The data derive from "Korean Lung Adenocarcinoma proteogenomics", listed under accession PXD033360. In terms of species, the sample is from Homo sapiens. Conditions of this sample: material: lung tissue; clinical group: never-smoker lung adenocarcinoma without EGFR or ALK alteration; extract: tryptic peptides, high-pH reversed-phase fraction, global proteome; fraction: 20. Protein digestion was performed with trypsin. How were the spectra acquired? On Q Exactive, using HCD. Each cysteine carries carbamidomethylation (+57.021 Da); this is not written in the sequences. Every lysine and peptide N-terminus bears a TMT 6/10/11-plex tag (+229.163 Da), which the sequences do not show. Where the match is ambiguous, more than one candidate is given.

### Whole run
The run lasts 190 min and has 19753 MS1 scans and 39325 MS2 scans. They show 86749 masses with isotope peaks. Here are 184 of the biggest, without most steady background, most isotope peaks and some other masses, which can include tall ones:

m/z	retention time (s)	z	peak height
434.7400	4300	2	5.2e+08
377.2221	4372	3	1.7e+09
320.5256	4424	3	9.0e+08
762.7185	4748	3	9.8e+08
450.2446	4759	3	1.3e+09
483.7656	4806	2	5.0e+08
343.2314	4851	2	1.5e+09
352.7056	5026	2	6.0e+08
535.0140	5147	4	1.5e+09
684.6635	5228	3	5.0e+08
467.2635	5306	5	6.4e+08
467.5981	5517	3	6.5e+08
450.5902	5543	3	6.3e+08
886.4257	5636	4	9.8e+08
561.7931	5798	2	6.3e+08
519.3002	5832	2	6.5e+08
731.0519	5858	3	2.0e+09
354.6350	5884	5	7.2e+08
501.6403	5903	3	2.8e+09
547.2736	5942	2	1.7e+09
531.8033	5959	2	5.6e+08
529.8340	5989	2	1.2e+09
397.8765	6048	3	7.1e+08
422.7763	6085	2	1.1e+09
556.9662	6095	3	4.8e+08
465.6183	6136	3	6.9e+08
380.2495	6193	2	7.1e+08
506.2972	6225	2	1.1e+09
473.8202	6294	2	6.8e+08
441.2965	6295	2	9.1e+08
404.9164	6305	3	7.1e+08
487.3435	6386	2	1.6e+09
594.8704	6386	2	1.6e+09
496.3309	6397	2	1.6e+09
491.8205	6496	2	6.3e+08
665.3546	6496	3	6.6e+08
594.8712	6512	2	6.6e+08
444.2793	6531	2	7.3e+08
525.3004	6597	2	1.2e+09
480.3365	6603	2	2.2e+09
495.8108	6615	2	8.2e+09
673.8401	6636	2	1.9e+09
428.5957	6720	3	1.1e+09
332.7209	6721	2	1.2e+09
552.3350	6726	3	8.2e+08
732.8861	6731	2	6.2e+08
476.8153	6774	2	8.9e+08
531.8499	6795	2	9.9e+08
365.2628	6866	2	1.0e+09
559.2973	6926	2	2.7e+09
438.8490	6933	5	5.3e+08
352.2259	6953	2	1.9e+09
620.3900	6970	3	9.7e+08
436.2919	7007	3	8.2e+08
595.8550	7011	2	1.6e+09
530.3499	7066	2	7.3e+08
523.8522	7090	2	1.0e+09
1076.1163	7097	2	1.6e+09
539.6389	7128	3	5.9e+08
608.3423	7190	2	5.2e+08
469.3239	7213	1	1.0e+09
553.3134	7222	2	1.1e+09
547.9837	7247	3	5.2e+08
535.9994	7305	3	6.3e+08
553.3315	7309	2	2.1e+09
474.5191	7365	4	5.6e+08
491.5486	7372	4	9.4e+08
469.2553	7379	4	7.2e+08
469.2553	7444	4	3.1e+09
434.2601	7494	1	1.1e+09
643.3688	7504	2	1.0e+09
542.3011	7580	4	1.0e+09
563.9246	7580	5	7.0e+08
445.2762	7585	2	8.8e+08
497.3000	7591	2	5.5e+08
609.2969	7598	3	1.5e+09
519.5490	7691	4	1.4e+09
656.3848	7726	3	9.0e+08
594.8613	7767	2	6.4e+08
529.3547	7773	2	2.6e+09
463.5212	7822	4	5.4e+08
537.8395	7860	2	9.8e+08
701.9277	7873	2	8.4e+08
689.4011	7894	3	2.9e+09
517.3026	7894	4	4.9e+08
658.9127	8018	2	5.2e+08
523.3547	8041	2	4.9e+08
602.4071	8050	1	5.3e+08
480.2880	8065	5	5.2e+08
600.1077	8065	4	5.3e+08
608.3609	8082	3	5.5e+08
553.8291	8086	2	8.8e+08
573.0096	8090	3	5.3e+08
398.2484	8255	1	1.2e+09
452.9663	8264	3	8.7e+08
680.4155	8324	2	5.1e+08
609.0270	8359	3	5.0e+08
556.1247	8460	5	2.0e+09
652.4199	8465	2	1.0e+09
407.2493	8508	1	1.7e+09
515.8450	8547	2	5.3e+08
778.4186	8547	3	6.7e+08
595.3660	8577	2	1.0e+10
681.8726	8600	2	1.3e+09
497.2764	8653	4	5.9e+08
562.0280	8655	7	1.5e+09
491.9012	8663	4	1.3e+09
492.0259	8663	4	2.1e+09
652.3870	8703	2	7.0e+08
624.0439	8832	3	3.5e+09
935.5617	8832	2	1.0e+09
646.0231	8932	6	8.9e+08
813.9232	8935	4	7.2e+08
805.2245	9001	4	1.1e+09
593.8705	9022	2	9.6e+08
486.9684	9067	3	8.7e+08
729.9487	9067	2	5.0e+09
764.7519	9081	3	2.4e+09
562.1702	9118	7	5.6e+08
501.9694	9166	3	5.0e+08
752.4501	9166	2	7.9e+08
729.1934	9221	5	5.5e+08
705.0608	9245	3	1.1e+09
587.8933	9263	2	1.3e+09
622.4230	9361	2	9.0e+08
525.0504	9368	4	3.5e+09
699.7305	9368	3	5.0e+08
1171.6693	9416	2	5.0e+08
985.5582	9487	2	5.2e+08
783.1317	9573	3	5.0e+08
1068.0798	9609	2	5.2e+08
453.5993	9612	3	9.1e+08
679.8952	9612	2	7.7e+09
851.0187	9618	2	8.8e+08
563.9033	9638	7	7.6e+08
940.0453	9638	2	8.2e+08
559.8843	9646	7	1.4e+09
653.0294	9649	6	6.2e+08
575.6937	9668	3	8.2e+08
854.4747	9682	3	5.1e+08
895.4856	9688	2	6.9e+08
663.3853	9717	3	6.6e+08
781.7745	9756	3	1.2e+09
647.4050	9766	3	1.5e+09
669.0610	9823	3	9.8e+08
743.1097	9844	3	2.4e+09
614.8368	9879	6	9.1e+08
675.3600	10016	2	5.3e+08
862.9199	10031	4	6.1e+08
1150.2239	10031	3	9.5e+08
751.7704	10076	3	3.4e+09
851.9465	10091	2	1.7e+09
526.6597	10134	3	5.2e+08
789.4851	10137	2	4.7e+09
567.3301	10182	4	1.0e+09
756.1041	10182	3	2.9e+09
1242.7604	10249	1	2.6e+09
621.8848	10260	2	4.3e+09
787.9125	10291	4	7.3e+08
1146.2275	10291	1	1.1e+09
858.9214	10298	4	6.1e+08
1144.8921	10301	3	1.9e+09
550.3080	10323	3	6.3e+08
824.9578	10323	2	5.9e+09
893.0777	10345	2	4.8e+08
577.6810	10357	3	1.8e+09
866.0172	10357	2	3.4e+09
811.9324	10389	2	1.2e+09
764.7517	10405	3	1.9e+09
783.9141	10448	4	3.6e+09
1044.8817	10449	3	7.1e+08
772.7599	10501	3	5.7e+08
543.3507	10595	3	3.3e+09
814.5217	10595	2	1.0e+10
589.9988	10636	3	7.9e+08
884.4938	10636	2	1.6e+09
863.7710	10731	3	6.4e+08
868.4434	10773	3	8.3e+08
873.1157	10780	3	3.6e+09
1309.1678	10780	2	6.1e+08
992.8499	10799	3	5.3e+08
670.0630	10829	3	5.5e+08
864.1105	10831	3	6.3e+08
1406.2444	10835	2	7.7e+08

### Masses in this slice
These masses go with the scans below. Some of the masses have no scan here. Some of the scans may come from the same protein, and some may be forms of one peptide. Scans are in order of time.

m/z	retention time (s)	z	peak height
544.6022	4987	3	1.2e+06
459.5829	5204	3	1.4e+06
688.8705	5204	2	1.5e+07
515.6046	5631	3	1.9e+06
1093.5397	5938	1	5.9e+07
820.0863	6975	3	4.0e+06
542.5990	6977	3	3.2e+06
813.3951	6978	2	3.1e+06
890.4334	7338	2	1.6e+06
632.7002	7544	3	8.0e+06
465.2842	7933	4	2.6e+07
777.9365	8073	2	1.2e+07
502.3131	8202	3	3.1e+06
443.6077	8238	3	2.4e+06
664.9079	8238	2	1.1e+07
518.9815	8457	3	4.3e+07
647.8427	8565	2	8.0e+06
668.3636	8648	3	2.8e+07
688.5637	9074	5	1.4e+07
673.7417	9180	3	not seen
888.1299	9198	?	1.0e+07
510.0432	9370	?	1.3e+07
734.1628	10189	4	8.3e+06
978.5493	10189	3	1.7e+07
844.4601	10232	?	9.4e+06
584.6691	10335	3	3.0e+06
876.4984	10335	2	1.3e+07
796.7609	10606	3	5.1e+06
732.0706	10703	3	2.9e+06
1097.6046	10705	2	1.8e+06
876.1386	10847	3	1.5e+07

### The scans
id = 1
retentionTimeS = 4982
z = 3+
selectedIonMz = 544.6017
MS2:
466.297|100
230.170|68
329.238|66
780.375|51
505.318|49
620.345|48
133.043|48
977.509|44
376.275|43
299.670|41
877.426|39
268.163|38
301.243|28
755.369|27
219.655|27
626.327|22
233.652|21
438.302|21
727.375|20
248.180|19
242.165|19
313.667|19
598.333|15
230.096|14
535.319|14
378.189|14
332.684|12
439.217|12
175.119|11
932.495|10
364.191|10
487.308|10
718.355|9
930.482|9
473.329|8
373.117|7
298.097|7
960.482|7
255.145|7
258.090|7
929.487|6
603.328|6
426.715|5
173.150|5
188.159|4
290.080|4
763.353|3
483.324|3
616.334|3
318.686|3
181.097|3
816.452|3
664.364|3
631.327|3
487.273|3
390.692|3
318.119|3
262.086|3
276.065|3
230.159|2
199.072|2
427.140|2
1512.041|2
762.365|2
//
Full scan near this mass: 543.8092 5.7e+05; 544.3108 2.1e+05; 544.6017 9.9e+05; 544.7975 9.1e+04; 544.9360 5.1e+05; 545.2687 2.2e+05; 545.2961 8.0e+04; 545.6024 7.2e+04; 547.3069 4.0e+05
Possible sequences:
#1 VHCEPCDEK [near certain, 99%]
Annotation:
133.043 imm(C(cam))
230.096 internal PC-CO
230.170 tag ion
233.652 b2++
258.090 internal PC
262.086 internal CE-CO
276.065 internal CD
290.080 internal CE
298.097 internal HC
301.243 a1+
313.667 b3++
329.238 b1+
373.117 internal PCD
376.275 y1+
378.189 b4++
390.692 y4++
426.715 b5++
427.140 internal HCE
438.302 a2+
439.217 y5++
466.297 b2+
487.308 y2-H2O+
505.318 y2+
598.333 a3+
620.345 y3+
626.327 b3+
727.375 a4+
755.369 b4+
762.365 y4-H2O+
763.353 y4-NH3+
780.375 y4+
877.426 y5+

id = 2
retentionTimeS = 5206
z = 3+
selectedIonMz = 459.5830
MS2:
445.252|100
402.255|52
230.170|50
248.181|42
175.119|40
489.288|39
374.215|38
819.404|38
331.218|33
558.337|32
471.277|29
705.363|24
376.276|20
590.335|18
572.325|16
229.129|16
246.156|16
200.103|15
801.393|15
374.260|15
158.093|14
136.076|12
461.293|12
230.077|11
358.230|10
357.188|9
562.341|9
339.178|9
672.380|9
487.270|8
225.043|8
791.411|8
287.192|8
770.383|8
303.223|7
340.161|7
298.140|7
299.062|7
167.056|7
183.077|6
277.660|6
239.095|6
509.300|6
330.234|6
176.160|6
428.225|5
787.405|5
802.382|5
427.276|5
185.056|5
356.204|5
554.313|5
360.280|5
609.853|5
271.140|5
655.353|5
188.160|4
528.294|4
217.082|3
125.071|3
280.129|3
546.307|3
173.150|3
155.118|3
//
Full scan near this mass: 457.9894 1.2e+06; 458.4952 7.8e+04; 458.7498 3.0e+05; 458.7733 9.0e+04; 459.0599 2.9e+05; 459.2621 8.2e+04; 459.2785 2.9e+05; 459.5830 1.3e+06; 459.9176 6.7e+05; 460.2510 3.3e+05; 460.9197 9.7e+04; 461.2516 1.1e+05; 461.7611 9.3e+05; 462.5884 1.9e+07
Possible sequences:
#1 TASTN[Deamidated]NIAQAR [near certain, 99%]
Annotation:
158.093 y1-NH3+
175.119 y1+
200.103 internal AQ
217.082 internal TN[Deamidated]
229.129 y2-NH3+
230.077 internal N[Deamidated]N
230.170 tag ion
246.156 y2+
271.140 internal AQA
303.223 a1+
331.218 b1+
356.204 y3-H2O+
357.188 y3-NH3+
374.215 y3+
374.260 a2+
402.255 b2+
428.225 y4-NH3+
445.252 y4+
461.293 a3+
471.277 b3-H2O+
489.288 b3+
558.337 y5+
562.341 a4+
572.325 b4-H2O+
590.335 b4+
655.353 y6-NH3+
672.380 y6+
705.363 b5+
770.383 y7-NH3+
787.405 y7+
791.411 a6+
801.393 b6-H2O+
802.382 b6-NH3+
819.404 b6+

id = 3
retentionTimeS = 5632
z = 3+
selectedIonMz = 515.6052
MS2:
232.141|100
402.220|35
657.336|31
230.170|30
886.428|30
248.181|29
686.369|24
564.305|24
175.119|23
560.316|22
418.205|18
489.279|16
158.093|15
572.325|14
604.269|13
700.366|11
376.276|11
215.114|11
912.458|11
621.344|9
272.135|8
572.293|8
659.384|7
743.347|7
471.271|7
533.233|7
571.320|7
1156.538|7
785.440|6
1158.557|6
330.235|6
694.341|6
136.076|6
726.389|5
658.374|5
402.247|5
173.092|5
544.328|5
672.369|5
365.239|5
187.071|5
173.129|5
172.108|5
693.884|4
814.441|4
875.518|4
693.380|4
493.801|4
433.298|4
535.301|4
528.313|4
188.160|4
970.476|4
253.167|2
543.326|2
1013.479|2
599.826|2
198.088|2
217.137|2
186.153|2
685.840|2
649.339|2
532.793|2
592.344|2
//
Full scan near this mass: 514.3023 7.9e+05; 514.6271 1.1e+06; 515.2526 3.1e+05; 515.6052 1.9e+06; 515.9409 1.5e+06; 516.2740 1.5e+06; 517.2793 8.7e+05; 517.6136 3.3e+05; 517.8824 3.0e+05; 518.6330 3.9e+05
Possible sequences:
#1 GDLGNVRADADGR [near certain, 99%]
Annotation:
158.093 y1-NH3+
175.119 y1+
187.071 internal AD
215.114 y2-NH3+
230.170 tag ion
232.141 y2+
402.220 b2+
418.205 y4+
471.271 b7++
533.233 y5+
544.328 a4+
564.305 b9++
572.293 y11++
572.325 b4+
599.826 b10++
604.269 y6+
657.336 b11++
658.374 a5+
686.369 b5+
743.347 y7-NH3+
785.440 b6+
1013.479 y10-NH3+

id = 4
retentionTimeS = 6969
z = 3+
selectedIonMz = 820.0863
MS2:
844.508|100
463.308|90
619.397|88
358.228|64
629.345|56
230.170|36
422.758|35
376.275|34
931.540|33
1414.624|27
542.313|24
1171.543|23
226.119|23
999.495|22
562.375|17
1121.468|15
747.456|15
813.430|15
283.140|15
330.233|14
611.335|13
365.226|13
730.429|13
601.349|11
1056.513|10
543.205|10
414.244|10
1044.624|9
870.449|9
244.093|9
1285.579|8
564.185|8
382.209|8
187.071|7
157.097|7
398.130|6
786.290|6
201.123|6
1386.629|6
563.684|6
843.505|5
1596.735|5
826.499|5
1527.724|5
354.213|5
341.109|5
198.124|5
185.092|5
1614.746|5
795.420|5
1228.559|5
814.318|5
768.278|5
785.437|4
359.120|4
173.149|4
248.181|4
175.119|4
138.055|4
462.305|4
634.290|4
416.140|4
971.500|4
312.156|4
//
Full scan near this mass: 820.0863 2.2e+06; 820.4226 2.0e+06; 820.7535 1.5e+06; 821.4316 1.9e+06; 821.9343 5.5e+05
Possible sequences:
#1 QPSSPSGEGDGGELSPQGVSK [near certain, 99%]
Annotation:
157.097 internal GV
185.092 internal PS
187.071 internal GE
198.124 internal PQ-CO
201.123 internal LS
226.119 internal PQ
230.170 tag ion
244.093 internal GEG
283.140 internal PQG
330.233 a1+
358.228 b1+
359.120 internal GEGD
365.226 y5-H2O++
376.275 y1+
382.209 internal PQGV
414.244 y6-NH3++
422.758 y6++
463.308 y2+
542.313 b3+
543.205 internal PSGEGD
562.375 y3+
601.349 a4+
611.335 b4-H2O+
619.397 y4+
629.345 b4+
730.429 y5-NH3+
747.456 y5+
785.437 a6+
795.420 b6-H2O+
813.430 b6+
826.499 y6-H2O+
844.508 y6+
870.449 b7+
931.540 y7+
971.500 a8+
999.495 b8+
1044.624 y8+
1056.513 b9+
1171.543 b10+
1228.559 b11+
1285.579 b12+
1386.629 a13+
1414.624 b13+
1527.724 b14+
1596.735 b15-H2O+
1614.746 b15+

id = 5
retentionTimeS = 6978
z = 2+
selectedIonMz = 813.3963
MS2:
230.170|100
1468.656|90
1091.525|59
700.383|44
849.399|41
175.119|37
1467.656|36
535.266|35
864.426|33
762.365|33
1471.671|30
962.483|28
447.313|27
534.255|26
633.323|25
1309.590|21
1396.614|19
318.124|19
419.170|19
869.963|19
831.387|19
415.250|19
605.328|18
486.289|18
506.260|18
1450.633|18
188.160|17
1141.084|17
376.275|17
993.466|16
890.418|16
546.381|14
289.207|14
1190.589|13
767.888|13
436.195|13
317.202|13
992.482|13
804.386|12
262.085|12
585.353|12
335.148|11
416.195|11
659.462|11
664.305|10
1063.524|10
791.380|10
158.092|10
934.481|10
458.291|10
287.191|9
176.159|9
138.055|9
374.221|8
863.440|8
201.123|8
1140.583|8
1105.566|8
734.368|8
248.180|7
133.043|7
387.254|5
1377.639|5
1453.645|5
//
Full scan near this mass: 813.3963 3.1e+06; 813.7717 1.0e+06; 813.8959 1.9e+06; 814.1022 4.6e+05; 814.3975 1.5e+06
Possible sequences:
#1 SGCVESLEVTCR [near certain, 99%]
Annotation:
133.043 imm(C(cam))
158.092 y1-NH3+
175.119 y1+
201.123 internal SL
230.170 tag ion
262.085 internal TC
289.207 a1+
317.202 b1+
318.124 y2-NH3+
335.148 y2+
374.221 b2+
419.170 y3-NH3+
436.195 y3+
506.260 a3+
534.255 b3+
535.266 y4+
605.328 a4+
633.323 b4+
664.305 y5+
734.368 a5+
762.365 b5+
804.386 precursor-H2O++
831.387 b6-H2O+
849.399 b6+
864.426 y7+
934.481 a7+
962.483 b7+
993.466 y8+
1063.524 a8+
1091.525 b8+
1190.589 b9+
1309.590 y11+

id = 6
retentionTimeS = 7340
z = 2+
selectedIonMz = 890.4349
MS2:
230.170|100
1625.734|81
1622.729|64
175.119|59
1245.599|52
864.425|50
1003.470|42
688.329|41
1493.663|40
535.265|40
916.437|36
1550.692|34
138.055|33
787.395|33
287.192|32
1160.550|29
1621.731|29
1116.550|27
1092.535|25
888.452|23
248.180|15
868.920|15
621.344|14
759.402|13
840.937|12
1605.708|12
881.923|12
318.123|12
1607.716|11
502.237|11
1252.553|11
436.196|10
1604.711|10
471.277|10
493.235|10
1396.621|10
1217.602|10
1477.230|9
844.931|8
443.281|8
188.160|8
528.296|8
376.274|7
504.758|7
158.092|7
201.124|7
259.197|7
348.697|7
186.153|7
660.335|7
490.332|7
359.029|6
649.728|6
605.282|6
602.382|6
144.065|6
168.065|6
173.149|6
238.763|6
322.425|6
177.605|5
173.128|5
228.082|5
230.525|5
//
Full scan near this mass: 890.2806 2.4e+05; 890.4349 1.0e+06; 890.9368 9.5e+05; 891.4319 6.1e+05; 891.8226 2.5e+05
Relative to scan 5, this peptide measures about 154.08 Da heavier. The peaks in common include that scan's y1+, y3+, y4+ and y7+. Shifted by that mass: scan 5's b1+ to 471.277 (b3+ here), b2+ to 528.296 (b4+ here), b3+ to 688.329 (b5+ here), b4+ to 787.395 (b6+ here), b5+ to 916.437 (b7+ here).
Possible sequences:
#1 GPSGCVESLEVTCR [near certain, 99%]
Annotation:
158.092 y1-NH3+
173.128 internal SL-CO
175.119 y1+
201.124 internal SL
230.170 tag ion
259.197 a1+
287.192 b1+
318.123 y2-NH3+
436.196 y3+
443.281 a3+
471.277 b3+
528.296 b4+
535.265 y4+
660.335 a5+
688.329 b5+
759.402 a6+
787.395 b6+
864.425 y7+
881.923 precursor-NH3++
916.437 b7+
1003.470 b8+
1092.535 y9+
1116.550 b9+
1217.602 a10+
1245.599 b10+
1252.553 y10+
1396.621 y12+
1493.663 y13+

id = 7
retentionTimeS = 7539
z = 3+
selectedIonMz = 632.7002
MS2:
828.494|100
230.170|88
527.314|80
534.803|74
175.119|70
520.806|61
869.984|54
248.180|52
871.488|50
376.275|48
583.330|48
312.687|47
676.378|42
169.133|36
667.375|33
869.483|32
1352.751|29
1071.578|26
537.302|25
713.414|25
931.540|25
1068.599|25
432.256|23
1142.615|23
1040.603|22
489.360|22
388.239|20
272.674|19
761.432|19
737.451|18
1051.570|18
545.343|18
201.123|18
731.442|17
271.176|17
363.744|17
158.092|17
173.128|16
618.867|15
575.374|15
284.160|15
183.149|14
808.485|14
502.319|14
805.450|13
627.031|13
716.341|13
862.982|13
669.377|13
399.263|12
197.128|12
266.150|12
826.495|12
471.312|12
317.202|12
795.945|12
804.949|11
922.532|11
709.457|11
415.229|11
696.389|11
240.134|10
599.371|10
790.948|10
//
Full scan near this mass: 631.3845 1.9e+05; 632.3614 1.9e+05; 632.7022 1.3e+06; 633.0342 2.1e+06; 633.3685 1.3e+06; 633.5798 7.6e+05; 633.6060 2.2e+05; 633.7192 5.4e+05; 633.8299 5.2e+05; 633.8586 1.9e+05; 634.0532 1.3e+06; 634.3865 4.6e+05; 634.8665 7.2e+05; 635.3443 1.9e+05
Possible sequences:
#1 SARPLAGGEPVSLGSLR [near certain, 99%]
Annotation:
158.092 y1-NH3+
169.133 internal PV-CO
173.128 internal SL-CO
175.119 y1+
197.128 internal PV
201.123 internal SL
230.170 tag ion
266.150 internal PVS-H2O
271.176 y2-NH3+
272.674 b3++
284.160 internal PVS
312.687 b4-NH3++
317.202 b1+
388.239 b2+
415.229 y4-NH3+
432.256 y4+
527.314 b3-NH3+
534.803 b9++
545.343 y5+
583.330 b10++
627.031 precursor-NH3+++
667.375 b12-H2O++
676.378 b12++
731.442 y7+
737.451 b5-NH3+
761.432 b14++
795.945 b15-H2O++
804.949 b15++
805.450 b15++ isotope
808.485 b6-NH3+
828.494 y8+
922.532 b8-NH3+
1040.603 a9+
1051.570 b9-NH3+
1068.599 b9+
1071.578 y11+
1142.615 y12+
1352.751 y14+

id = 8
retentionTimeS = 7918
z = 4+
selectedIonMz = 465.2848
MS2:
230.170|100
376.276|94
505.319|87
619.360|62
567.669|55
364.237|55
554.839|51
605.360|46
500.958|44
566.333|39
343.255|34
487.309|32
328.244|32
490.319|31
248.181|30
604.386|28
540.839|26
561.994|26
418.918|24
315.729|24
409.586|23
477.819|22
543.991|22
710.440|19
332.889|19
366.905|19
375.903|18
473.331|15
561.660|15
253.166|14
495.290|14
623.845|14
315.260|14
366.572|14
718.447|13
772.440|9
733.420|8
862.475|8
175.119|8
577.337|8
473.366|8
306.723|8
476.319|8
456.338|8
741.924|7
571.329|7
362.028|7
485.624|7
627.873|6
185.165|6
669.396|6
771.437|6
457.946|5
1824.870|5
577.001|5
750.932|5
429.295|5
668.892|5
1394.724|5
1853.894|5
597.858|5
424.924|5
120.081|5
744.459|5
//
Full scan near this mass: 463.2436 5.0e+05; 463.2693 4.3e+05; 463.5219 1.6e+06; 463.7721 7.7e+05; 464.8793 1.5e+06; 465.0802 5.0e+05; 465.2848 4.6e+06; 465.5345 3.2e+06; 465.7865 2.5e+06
Possible sequences:
#1 IIRDLREEVEK [near certain, 99%]
Annotation:
230.170 tag ion
253.166 y2++
306.723 b3++
315.260 a1+
332.889 b6+++
343.255 b1+
364.237 b4++
375.903 b7+++
376.276 y1+
418.918 b8+++
456.338 b2+
487.309 y2-H2O+
490.319 b6-NH3++
505.319 y2+
554.839 b7-NH3++
566.333 y7++
604.386 y3+
619.360 b8-NH3++
623.845 y8++
627.873 b8++
668.892 b9-NH3++
669.396 b9-NH3++ isotope
710.440 b4-NH3+
741.924 b10++
862.475 y5+

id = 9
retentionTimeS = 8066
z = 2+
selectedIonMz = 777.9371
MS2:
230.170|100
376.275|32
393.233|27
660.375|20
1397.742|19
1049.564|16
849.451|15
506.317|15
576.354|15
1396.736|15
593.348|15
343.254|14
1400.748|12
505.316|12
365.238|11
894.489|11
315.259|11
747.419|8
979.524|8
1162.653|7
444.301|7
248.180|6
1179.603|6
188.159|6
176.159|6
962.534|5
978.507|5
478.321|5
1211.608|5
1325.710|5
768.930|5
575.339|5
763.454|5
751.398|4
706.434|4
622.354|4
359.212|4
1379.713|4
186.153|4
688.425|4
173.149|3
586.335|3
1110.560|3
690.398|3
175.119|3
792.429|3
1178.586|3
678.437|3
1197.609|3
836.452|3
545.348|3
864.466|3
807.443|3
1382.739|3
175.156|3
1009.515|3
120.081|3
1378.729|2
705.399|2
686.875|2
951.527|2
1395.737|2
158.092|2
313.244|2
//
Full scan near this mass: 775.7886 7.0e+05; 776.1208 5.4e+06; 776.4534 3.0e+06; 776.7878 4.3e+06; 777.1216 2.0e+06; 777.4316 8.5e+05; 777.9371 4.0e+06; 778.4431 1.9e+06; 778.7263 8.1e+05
Possible sequences:
#1 YISIGSEAEK [very likely, 90%]
Annotation:
230.170 tag ion
365.238 a1+
376.275 y1+
393.233 b1+
478.321 a2+
505.316 y2+
506.317 b2+
575.339 b3-H2O+
576.354 y3+
593.348 b3+
678.437 a4+
688.425 b4-H2O+
705.399 y4+
706.434 b4+
763.454 b5+
768.930 precursor-H2O++
792.429 y5+
849.451 y6+
951.527 a7+
962.534 y7+
979.524 b7+
1049.564 y8+
1162.653 y9+
1179.603 b9+

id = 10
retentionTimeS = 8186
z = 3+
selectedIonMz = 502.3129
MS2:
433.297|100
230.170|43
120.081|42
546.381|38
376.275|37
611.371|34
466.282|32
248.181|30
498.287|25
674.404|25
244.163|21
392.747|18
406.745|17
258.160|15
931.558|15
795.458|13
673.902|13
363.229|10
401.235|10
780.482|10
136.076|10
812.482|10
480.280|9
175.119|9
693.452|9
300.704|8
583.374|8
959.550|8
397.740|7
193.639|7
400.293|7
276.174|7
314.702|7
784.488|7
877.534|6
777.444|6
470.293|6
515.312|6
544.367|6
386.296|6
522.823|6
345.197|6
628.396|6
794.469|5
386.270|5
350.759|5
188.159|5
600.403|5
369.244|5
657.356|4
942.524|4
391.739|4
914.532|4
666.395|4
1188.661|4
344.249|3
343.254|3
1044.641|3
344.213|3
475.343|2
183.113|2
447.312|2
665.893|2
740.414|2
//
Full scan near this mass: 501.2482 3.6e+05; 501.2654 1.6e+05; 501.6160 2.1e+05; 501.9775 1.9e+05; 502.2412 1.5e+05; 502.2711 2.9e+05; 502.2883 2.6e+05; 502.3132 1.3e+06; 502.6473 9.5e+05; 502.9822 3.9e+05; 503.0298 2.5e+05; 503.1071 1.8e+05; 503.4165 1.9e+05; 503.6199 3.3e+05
Possible sequences:
#1 RELPSFLGK [near certain, 99%]
Annotation:
120.081 imm(F)
193.639 b1++
230.170 tag ion
258.160 b2++
314.702 b3++
363.229 b4++
376.275 y1+
386.270 b1+
397.740 b5-H2O++
406.745 b5++
433.297 y2+
480.280 b6++
498.287 b2-NH3+
515.312 b2+
546.381 y3+
600.403 a3+
611.371 b3-NH3+
628.396 b3+
693.452 y4+
780.482 y5+
784.488 a5+
794.469 b5-H2O+
795.458 b5-NH3+
812.482 b5+
877.534 y6+
931.558 a6+
942.524 b6-NH3+
959.550 b6+

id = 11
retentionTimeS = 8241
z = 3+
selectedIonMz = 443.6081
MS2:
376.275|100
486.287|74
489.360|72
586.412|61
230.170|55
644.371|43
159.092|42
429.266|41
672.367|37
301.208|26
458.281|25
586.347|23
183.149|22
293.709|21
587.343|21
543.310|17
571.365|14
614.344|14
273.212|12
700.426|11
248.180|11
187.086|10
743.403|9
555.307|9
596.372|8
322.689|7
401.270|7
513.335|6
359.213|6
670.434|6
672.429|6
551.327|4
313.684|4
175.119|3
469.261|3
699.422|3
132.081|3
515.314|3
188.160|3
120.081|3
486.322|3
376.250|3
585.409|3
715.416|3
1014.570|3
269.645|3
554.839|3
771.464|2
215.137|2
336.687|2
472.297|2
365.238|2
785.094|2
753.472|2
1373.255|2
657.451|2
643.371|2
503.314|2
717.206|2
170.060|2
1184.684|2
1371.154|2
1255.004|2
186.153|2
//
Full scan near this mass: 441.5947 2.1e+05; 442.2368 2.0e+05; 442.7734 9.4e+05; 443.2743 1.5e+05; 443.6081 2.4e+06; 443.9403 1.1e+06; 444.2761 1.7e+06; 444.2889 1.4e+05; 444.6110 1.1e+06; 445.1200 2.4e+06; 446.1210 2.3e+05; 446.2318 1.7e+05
Possible sequences:
#1 AQGWAPLK [near certain, 99%]
Annotation:
159.092 imm(W)
230.170 tag ion
273.212 a1+
293.709 y3++
301.208 b1+
376.275 y1+
401.270 a2+
429.266 b2+
469.261 b3-NH3+
486.287 b3+
489.360 y2+
586.412 y3+
644.371 a4+
657.451 y4+
672.367 b4+
743.403 b5+

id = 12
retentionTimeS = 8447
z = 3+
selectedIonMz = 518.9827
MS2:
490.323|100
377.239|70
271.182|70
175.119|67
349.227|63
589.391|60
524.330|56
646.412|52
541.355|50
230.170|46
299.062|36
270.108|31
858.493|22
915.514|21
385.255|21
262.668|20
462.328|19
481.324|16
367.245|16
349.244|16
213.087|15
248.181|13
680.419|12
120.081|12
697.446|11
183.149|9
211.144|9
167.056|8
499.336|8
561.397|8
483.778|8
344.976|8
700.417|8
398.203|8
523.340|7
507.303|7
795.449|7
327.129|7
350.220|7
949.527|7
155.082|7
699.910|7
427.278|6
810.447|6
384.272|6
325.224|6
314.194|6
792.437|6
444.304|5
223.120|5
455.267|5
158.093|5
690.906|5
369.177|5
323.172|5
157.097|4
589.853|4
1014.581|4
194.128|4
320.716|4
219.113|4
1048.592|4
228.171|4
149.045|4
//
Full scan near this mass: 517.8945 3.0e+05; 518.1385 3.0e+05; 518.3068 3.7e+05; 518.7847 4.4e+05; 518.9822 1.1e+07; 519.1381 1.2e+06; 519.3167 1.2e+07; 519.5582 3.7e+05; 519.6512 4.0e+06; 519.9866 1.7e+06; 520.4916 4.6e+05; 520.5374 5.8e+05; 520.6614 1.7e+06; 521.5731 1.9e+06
Possible sequences:
#1 FLVGPDGVPLRR [near certain, 99%]
Annotation:
120.081 imm(F)
155.082 internal GP
157.097 internal VG
158.093 y1-NH3+
175.119 y1+
183.149 internal PL-CO
211.144 internal PL
213.087 internal PD
230.170 tag ion
262.668 y4-NH3++
270.108 internal GPD
271.182 y4++
314.194 y2-NH3+
320.716 y5++
327.129 internal GPDG
349.227 y6++
349.244 a1+
367.245 internal PLR
369.177 internal VGPD
377.239 b1+
427.278 y3-NH3+
444.304 y3+
455.267 y8++
462.328 a2+
483.778 y9++
490.323 b2+
524.330 y4-NH3+
541.355 y4+
561.397 a3+
589.391 b3+
589.853 y11++
646.412 b4+
680.419 y6-NH3+
697.446 y6+
795.449 y7-NH3+
858.493 b6+
915.514 b7+
949.527 y9-NH3+
1014.581 b8+
1048.592 y10-NH3+

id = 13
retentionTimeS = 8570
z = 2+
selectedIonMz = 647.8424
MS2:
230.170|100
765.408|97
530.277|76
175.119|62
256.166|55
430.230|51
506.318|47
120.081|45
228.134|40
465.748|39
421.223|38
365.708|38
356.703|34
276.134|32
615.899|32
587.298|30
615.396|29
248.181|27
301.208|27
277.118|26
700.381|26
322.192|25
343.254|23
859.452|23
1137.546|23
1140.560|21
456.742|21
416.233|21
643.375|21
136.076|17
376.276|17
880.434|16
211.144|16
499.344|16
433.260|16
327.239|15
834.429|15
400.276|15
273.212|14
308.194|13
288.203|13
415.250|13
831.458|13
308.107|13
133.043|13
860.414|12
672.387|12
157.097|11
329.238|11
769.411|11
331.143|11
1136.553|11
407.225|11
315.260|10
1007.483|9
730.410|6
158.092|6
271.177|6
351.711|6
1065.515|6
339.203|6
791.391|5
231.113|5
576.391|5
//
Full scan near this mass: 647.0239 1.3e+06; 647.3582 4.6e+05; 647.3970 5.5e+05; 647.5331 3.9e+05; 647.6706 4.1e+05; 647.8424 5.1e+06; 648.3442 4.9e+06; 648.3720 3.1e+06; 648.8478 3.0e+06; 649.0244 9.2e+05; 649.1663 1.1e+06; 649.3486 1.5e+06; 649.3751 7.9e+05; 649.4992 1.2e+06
Possible sequences:
#1 ANN[Deamidated]GICFLR [near certain, 99%]
Annotation:
120.081 imm(F)
133.043 imm(C(cam))
158.092 y1-NH3+
175.119 y1+
230.170 tag ion
271.177 y2-NH3+
273.212 a1+
288.203 y2+
301.208 b1+
331.143 internal GIC
415.250 b2+
530.277 b3+
587.298 b4+
672.387 a5+
700.381 b5+
765.408 y6+
860.414 b6+
880.434 y7+
1007.483 b7+

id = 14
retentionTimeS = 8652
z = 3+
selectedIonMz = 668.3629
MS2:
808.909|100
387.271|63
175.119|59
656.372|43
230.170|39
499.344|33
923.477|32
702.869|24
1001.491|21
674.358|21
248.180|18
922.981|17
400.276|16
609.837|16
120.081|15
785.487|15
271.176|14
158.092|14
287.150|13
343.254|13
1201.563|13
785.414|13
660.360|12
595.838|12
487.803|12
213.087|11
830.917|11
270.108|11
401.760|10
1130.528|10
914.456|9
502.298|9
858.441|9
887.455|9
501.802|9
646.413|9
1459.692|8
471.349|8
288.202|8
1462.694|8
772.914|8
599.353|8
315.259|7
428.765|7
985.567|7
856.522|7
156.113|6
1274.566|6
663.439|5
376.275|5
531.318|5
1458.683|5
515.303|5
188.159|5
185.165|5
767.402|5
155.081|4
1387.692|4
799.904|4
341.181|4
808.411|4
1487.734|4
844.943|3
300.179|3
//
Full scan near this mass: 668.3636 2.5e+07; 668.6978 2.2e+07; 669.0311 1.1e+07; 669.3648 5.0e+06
Possible sequences:
#1 LGVFRAESEEGPDVLR [near certain, 99%]
Annotation:
120.081 imm(F)
155.081 internal GP
158.092 y1-NH3+
175.119 y1+
213.087 internal PD
230.170 tag ion
270.108 internal GPD
271.176 y2-NH3+
288.202 y2+
300.179 y5++
315.259 a1+
343.254 b1+
387.271 y3+
400.276 b2+
401.760 b5++
428.765 b6-NH3++
471.349 a3+
499.344 b3+
501.802 b7++
502.298 y4+
599.353 y5+
609.837 b9++
646.413 b4+
656.372 y6+
674.358 b10++
702.869 b11++
767.402 y7-H2O+
785.414 y7+
785.487 b5-NH3+
799.904 b13-H2O++
808.909 b13++
830.917 y15++
856.522 b6-NH3+
858.441 b14++
914.456 y8+
985.567 b7-NH3+
1001.491 y9+
1130.528 y10+
1201.563 y11+

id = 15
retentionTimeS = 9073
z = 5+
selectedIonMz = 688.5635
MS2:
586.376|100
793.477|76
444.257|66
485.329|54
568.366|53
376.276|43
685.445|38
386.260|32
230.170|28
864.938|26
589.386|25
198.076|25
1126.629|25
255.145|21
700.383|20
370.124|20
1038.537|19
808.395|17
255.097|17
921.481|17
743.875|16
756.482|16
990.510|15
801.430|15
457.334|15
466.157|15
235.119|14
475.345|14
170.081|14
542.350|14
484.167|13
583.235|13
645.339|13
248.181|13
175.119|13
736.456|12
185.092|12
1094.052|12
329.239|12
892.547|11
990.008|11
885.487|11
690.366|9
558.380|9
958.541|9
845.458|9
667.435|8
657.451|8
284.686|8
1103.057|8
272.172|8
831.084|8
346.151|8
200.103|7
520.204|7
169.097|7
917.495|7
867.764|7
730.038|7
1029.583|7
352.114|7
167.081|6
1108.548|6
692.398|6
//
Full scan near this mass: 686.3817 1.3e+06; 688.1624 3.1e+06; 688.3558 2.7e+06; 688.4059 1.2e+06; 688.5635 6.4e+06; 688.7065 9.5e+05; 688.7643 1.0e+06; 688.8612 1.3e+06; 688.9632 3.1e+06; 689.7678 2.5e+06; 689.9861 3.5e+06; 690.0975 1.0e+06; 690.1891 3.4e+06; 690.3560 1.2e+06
Possible sequences:
#1 VGVTVAQTTM[Oxidation]EPHLLEACVRDVLNDTAPR selected as M+1 [near certain, 98%]
Annotation:
169.097 internal AP
175.119 y1+
200.103 internal AQ
230.170 tag ion
235.119 internal PH
255.145 y2-NH3+
272.172 y2+
329.239 b1+
386.260 b2+
444.257 y4+
457.334 a3+
485.329 b3+
558.380 a4+
568.366 b4-H2O+
586.376 b4+
657.451 a5+
667.435 b5-H2O+
685.445 b5+
743.875 y13++
756.482 b6+
808.395 y14++
864.938 y15++
885.487 y8+
921.481 y16++
990.008 y17++
990.510 y17++ isotope
1038.537 y18++
1094.052 y19-H2O++
1103.057 y19++

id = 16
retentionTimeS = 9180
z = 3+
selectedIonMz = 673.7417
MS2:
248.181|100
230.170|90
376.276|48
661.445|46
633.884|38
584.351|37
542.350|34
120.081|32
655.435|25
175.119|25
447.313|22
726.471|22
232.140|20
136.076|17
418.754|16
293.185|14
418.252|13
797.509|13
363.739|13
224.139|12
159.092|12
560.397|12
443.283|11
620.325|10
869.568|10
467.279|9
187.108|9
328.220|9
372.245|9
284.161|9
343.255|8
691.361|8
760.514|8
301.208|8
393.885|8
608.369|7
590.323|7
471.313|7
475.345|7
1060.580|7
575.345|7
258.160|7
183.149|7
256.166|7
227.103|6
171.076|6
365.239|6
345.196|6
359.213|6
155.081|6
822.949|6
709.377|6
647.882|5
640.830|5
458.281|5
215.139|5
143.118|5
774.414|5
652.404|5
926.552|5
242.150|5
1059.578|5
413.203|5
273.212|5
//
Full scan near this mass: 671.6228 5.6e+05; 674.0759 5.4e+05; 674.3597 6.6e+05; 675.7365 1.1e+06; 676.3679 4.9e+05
Possible sequences:
#1 AAAVLAAESM[Oxidation]VVTLAK [very likely, 90%]
Annotation:
230.170 tag ion
242.150 internal AAV
256.166 internal LAA
273.212 a1+
301.208 b1+
372.245 b2+
376.276 y1+
443.283 b3+
447.313 y2+
542.350 b4+
560.397 y3+
652.404 precursor-CH4SO+++
655.435 b5+
661.445 y4+
726.471 b6+
760.514 y5+
797.509 b7+
926.552 b8+

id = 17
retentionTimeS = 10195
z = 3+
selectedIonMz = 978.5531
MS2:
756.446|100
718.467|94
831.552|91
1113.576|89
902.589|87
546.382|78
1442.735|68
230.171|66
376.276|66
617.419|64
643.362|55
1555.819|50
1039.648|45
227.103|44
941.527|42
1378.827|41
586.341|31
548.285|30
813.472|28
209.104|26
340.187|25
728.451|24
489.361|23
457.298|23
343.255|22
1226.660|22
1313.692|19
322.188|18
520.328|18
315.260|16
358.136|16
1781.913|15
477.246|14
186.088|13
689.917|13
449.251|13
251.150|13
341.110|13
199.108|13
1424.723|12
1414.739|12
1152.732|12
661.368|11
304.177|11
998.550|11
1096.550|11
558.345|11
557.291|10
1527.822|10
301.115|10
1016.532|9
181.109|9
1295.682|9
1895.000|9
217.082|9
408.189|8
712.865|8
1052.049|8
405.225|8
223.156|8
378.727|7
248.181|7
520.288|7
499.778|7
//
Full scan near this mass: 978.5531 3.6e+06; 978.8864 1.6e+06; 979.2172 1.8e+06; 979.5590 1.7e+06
Possible sequences:
#1 INEGIGQGDLSELPELHALTAGLK [near certain, 99%]
Annotation:
181.109 internal HA-CO
186.088 internal GQ
199.108 internal PE-CO
209.104 internal HA
217.082 internal SE
223.156 internal LH-CO
227.103 internal PE
230.171 tag ion
251.150 internal LH
301.115 internal NEG
315.260 a1+
322.188 internal LHA
340.187 internal ELP
343.255 b1+
358.136 internal GQGD
376.276 y1+
457.298 b2+
477.246 internal PELH
489.361 y2+
520.328 y8++
546.382 y3+
548.285 internal PELHA
558.345 a3+
586.341 b3+
617.419 y4+
643.362 b4+
661.368 internal PELHAL
689.917 y11++
718.467 y5+
728.451 a5+
756.446 b5+
813.472 b6+
831.552 y6+
902.589 y7+
941.527 b7+
998.550 b8+
1016.532 b17++
1039.648 y8+
1052.049 b18++
1096.550 b9-NH3+
1113.576 b9+
1152.732 y9+
1226.660 b10+
1295.682 b11-H2O+
1313.692 b11+
1378.827 y11+
1414.739 a12+
1424.723 b12-H2O+
1442.735 b12+
1527.822 a13+
1555.819 b13+
1781.913 b15+
1895.000 b16+

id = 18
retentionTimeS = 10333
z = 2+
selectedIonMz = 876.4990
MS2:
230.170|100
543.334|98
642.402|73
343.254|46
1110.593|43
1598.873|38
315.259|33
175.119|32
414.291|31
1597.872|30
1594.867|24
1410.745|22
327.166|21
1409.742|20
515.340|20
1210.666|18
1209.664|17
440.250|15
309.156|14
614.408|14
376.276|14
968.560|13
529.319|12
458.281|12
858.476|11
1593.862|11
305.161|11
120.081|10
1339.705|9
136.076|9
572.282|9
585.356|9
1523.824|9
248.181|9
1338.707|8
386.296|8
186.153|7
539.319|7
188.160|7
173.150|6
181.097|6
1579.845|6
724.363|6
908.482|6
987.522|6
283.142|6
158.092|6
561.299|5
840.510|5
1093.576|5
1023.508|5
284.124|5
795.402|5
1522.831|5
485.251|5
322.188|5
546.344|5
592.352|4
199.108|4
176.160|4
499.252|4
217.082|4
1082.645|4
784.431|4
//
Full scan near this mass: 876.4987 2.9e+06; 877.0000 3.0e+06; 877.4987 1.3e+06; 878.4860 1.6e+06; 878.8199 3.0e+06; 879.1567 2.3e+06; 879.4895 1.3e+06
Possible sequences:
#1 LAEVPTQLVSYFR [near certain, 99%]
Annotation:
120.081 imm(F)
136.076 imm(Y)
158.092 y1-NH3+
175.119 y1+
181.097 internal PT-H2O
199.108 internal PT
230.170 tag ion
305.161 y2-NH3+
309.156 internal PTQ-H2O
315.259 a1+
322.188 y2+
327.166 internal PTQ
343.254 b1+
386.296 a2+
414.291 b2+
440.250 internal PTQL
485.251 y3+
515.340 a3+
539.319 internal PTQLV
543.334 b3+
572.282 y4+
614.408 a4+
642.402 b4+
784.431 y6+
840.510 b6+
968.560 b7+
1093.576 y9-NH3+
1110.593 y9+
1209.664 y10+
1210.666 y10+ isotope
1338.707 y11+
1339.705 y11+ isotope
1409.742 y12+
1410.745 y12+ isotope

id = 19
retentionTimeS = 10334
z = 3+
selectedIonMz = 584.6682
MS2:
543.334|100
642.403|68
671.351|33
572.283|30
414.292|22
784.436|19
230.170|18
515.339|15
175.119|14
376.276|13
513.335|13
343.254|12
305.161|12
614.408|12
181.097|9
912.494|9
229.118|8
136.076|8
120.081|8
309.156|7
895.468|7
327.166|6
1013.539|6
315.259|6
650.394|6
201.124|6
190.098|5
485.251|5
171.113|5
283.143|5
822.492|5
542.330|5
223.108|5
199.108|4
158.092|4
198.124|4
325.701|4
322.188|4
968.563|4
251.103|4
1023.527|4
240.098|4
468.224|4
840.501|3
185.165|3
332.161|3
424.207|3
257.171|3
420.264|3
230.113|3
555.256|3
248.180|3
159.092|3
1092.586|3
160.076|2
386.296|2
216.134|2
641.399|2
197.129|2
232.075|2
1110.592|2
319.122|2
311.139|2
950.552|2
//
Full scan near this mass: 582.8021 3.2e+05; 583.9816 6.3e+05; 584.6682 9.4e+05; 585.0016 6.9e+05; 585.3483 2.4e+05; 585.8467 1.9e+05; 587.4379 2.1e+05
The same neutral mass as scan 18, at another charge and at about the same time. Shared peaks include scan 18's b6+, b7+, y1+, y2+, y3+, y4+, y6+ and y9+.
Possible sequences:
#1 LAEVPTQLVSYFR [near certain, 99%]
Annotation:
120.081 imm(F)
136.076 imm(Y)
158.092 y1-NH3+
171.113 internal PT-CO
175.119 y1+
181.097 internal PT-H2O
197.129 internal VP
199.108 internal PT
201.124 internal EV-CO
223.108 internal SY-CO
229.118 internal EV
230.113 internal TQ
230.170 tag ion
251.103 internal SY
283.143 internal YF-CO
305.161 y2-NH3+
309.156 internal PTQ-H2O
311.139 internal YF
315.259 a1+
322.188 y2+
327.166 internal PTQ
343.254 b1+
386.296 a2+
414.292 b2+
468.224 y3-NH3+
485.251 y3+
515.339 a3+
543.334 b3+
555.256 y4-NH3+
572.283 y4+
614.408 a4+
642.403 b4+
671.351 y5+
784.436 y6+
822.492 b6-H2O+
840.501 b6+
895.468 y7-NH3+
912.494 y7+
950.552 b7-H2O+
968.563 b7+
1013.539 y8+
1092.586 y9-H2O+
1110.592 y9+

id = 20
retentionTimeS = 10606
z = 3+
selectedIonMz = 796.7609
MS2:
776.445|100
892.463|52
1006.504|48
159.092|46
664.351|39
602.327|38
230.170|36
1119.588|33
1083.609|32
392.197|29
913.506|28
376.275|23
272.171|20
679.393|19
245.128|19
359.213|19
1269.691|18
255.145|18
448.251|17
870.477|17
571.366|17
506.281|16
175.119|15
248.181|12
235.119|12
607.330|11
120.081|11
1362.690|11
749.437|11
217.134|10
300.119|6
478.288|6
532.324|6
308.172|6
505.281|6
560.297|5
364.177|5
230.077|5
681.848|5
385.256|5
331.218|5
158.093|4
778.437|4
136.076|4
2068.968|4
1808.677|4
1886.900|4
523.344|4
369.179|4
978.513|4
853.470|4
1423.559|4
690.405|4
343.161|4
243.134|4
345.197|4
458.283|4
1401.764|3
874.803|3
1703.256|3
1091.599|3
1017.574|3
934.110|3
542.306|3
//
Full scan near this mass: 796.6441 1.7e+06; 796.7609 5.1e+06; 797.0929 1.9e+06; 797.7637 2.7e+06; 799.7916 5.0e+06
Possible sequences:
#1 EFTGIDNLWGIHPFFIPR [near certain, 99%]
Annotation:
120.081 imm(F)
158.093 y1-NH3+
159.092 imm(W)
175.119 y1+
217.134 internal PF-CO
230.077 internal DN
230.170 tag ion
235.119 internal HP
245.128 internal PF
255.145 y2-NH3+
272.171 y2+
308.172 internal GIH
331.218 a1+
343.161 internal IDN
359.213 b1+
385.256 y3+
392.197 internal PFF
478.288 a2+
505.281 y8-NH3++
506.281 b2+
532.324 y4+
542.306 y9++
607.330 b3+
664.351 b4+
679.393 y5+
776.445 y6+
892.463 b6+
913.506 y7+
978.513 a7+
1006.504 b7+
1083.609 y9+
1091.599 a8+
1119.588 b8+
1269.691 y10+
1362.690 b10+

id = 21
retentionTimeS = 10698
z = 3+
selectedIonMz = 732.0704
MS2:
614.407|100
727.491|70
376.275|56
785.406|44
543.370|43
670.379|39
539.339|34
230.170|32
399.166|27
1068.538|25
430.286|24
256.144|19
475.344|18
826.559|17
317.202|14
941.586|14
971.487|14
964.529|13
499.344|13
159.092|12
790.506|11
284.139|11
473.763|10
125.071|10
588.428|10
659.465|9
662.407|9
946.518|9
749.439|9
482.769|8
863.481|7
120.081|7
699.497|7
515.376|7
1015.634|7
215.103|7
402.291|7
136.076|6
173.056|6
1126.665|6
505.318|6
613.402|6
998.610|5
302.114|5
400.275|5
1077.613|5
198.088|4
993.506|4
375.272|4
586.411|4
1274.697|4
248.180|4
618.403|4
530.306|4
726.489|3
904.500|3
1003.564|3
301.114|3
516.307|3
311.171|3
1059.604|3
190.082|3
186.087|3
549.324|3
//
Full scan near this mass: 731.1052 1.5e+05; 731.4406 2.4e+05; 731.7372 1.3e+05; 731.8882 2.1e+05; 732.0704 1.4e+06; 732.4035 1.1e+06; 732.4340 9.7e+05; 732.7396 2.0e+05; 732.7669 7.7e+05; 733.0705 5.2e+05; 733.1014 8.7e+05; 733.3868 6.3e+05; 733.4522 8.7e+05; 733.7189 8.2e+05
Possible sequences:
#1 SILALVDGQPWDMYK [near certain, 99%]
Annotation:
136.076 imm(Y)
159.092 imm(W)
173.056 internal DG
186.087 internal GQ
215.103 internal VD
230.170 tag ion
256.144 internal PW-CO
284.139 internal PW
301.114 internal DGQ
302.114 internal WD
317.202 b1+
376.275 y1+
399.166 internal PWD
402.291 a2+
430.286 b2+
515.376 a3+
539.339 y2+
543.370 b3+
586.411 a4+
614.407 b4+
670.379 y3+
699.497 a5+
727.491 b5+
785.406 y4+
826.559 b6+
941.586 b7+
971.487 y5+
998.610 b8+
1068.538 y6+
1126.665 b9+

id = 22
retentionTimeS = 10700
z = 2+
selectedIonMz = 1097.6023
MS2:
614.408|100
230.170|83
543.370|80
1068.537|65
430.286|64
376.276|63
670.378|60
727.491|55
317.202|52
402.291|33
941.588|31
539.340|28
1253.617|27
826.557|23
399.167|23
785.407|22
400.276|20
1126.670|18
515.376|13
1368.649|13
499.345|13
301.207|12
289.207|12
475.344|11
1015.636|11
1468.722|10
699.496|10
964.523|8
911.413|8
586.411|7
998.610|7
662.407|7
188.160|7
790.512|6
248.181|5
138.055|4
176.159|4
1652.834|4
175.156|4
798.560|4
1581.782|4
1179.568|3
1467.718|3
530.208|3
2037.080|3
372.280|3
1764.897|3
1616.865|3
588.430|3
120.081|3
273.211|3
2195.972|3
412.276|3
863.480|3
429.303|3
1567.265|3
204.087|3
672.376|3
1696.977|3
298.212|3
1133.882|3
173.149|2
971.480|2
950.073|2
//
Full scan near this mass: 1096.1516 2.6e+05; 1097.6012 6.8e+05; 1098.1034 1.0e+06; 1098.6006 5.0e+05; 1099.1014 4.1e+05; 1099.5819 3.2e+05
The same neutral mass as scan 21, at another charge and at about the same time. The peaks in common include that scan's b8+, b9+, y1+, y2+, y3+, y4+, y5+ and y6+.
Possible sequences:
#1 SILALVDGQPWDMYK [near certain, 99%]
Annotation:
230.170 tag ion
289.207 a1+
298.212 internal ILA
317.202 b1+
376.276 y1+
399.167 internal PWD
402.291 a2+
412.276 b2-H2O+
430.286 b2+
515.376 a3+
530.208 internal PWDM
539.340 y2+
543.370 b3+
586.411 a4+
614.408 b4+
670.378 y3+
699.496 a5+
727.491 b5+
785.407 y4+
798.560 a6+
826.557 b6+
941.588 b7+
971.480 y5+
998.610 b8+
1068.537 y6+
1126.670 b9+
1179.568 y7-NH3+
1253.617 y8+
1368.649 y9+
1467.718 y10+

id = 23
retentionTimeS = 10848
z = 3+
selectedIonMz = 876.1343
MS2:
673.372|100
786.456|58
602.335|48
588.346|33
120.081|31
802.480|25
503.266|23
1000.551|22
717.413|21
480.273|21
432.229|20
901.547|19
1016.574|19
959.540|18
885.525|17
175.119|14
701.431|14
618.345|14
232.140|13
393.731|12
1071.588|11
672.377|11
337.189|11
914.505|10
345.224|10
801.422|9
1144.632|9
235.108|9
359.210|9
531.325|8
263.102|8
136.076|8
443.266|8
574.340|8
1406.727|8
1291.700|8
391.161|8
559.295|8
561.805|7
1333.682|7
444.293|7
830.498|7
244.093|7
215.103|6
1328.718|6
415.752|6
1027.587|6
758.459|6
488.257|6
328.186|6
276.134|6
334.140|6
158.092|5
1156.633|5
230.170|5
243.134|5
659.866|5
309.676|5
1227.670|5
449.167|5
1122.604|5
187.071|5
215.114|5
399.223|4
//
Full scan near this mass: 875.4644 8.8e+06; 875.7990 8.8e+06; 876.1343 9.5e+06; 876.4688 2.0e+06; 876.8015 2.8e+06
Possible sequences:
#1 SDAVALVDAFDFQDVTLGSVLGR selected as M+2 [near certain, 99%]
Annotation:
120.081 imm(F)
158.092 y1-NH3+
175.119 y1+
187.071 internal DA
215.103 internal VD
215.114 y2-NH3+
230.170 tag ion
232.140 y2+
235.108 internal FD-CO
244.093 internal QD
263.102 internal FD
276.134 internal FQ
328.186 internal LVD
334.140 internal DAF
345.224 y3+
391.161 internal DFQ
399.223 internal ALVD
432.229 b2+
444.293 y4+
449.167 internal DAFD
503.266 b3+
531.325 y5+
574.340 a4+
588.346 y6+
602.335 b4+
673.372 b5+
701.431 y7+
758.459 a6+
786.456 b6+
802.480 y8+
885.525 b7+
901.547 y9+
1000.551 b8+
1016.574 y10+
1071.588 b9+
1144.632 y11+
1291.700 y12+
1333.682 b11+
1406.727 y13+

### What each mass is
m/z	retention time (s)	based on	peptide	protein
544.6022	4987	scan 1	VHCEPCDEK	IGFBP5
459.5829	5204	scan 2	TASTN[Deamidated]NIAQAR	GNG12
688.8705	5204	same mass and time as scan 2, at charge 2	TASTN[Deamidated]NIAQAR	GNG12
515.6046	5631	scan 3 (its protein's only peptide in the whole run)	GDLGNVRADADGR	CCS (rests on one peptide)
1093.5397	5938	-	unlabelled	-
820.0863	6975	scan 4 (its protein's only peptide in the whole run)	QPSSPSGEGDGGELSPQGVSK	RFTN1 (rests on one peptide)
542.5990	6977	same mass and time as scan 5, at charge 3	SGCVESLEVTCR	QARS1
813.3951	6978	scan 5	SGCVESLEVTCR	QARS1
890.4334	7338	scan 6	GPSGCVESLEVTCR	QARS1
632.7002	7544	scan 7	SARPLAGGEPVSLGSLR	GPX1
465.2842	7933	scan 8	IIRDLREEVEK	KIF13B
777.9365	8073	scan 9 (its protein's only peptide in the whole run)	YISIGSEAEK	LNPEP (rests on one peptide)
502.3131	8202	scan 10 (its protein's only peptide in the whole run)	RELPSFLGK	S100A4 (rests on one peptide)
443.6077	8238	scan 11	AQGWAPLK	CPNE1
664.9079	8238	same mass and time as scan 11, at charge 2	AQGWAPLK	CPNE1
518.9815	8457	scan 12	FLVGPDGVPLRR	GPX1
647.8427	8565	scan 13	ANN[Deamidated]GICFLR	QARS1
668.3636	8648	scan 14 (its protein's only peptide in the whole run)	LGVFRAESEEGPDVLR	SEC23B (rests on one peptide)
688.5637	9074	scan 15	VGVTVAQTTM[Oxidation]EPHLLEACVRDVLNDTAPR selected as M+1	QARS1
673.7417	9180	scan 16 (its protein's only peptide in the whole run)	AAAVLAAESM[Oxidation]VVTLAK	PDIA2 (rests on one peptide)
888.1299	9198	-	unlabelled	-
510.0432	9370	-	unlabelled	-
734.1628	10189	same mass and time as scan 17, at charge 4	INEGIGQGDLSELPELHALTAGLK	ACOX1
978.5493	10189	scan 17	INEGIGQGDLSELPELHALTAGLK	ACOX1
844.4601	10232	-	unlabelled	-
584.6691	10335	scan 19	LAEVPTQLVSYFR	CPNE1
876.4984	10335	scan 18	LAEVPTQLVSYFR	CPNE1
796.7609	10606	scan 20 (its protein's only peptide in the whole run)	EFTGIDNLWGIHPFFIPR	MDN1 (rests on one peptide)
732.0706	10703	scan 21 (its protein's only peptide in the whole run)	SILALVDGQPWDMYK	MRPL39 (rests on one peptide)
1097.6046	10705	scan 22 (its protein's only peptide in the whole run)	SILALVDGQPWDMYK	MRPL39 (rests on one peptide)
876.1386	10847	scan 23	SDAVALVDAFDFQDVTLGSVLGR selected as M+2	ACOX1

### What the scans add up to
- Scans 5, 6, 13 and 15: 4 peptides of Glutamine--tRNA ligase (QARS1, P47897). These scans cover residues 293-301, 539-567 and 653-666 of its 775 residues.
- Scans 7 and 12: 2 peptides of Glutathione peroxidase 1 (GPX1, P07203). These scans cover residues 20-36 and 167-178 of its 203 residues.
- Scans 11, 18 and 19: 2 peptides of Copine-1 (CPNE1, Q99829). These scans cover residues 502-522 of its 537 residues.
- Scans 17 and 23: 2 peptides of Peroxisomal acyl-coenzyme A oxidase 1 (ACOX1, Q15067). These scans cover residues 355-378 and 601-623 of its 660 residues.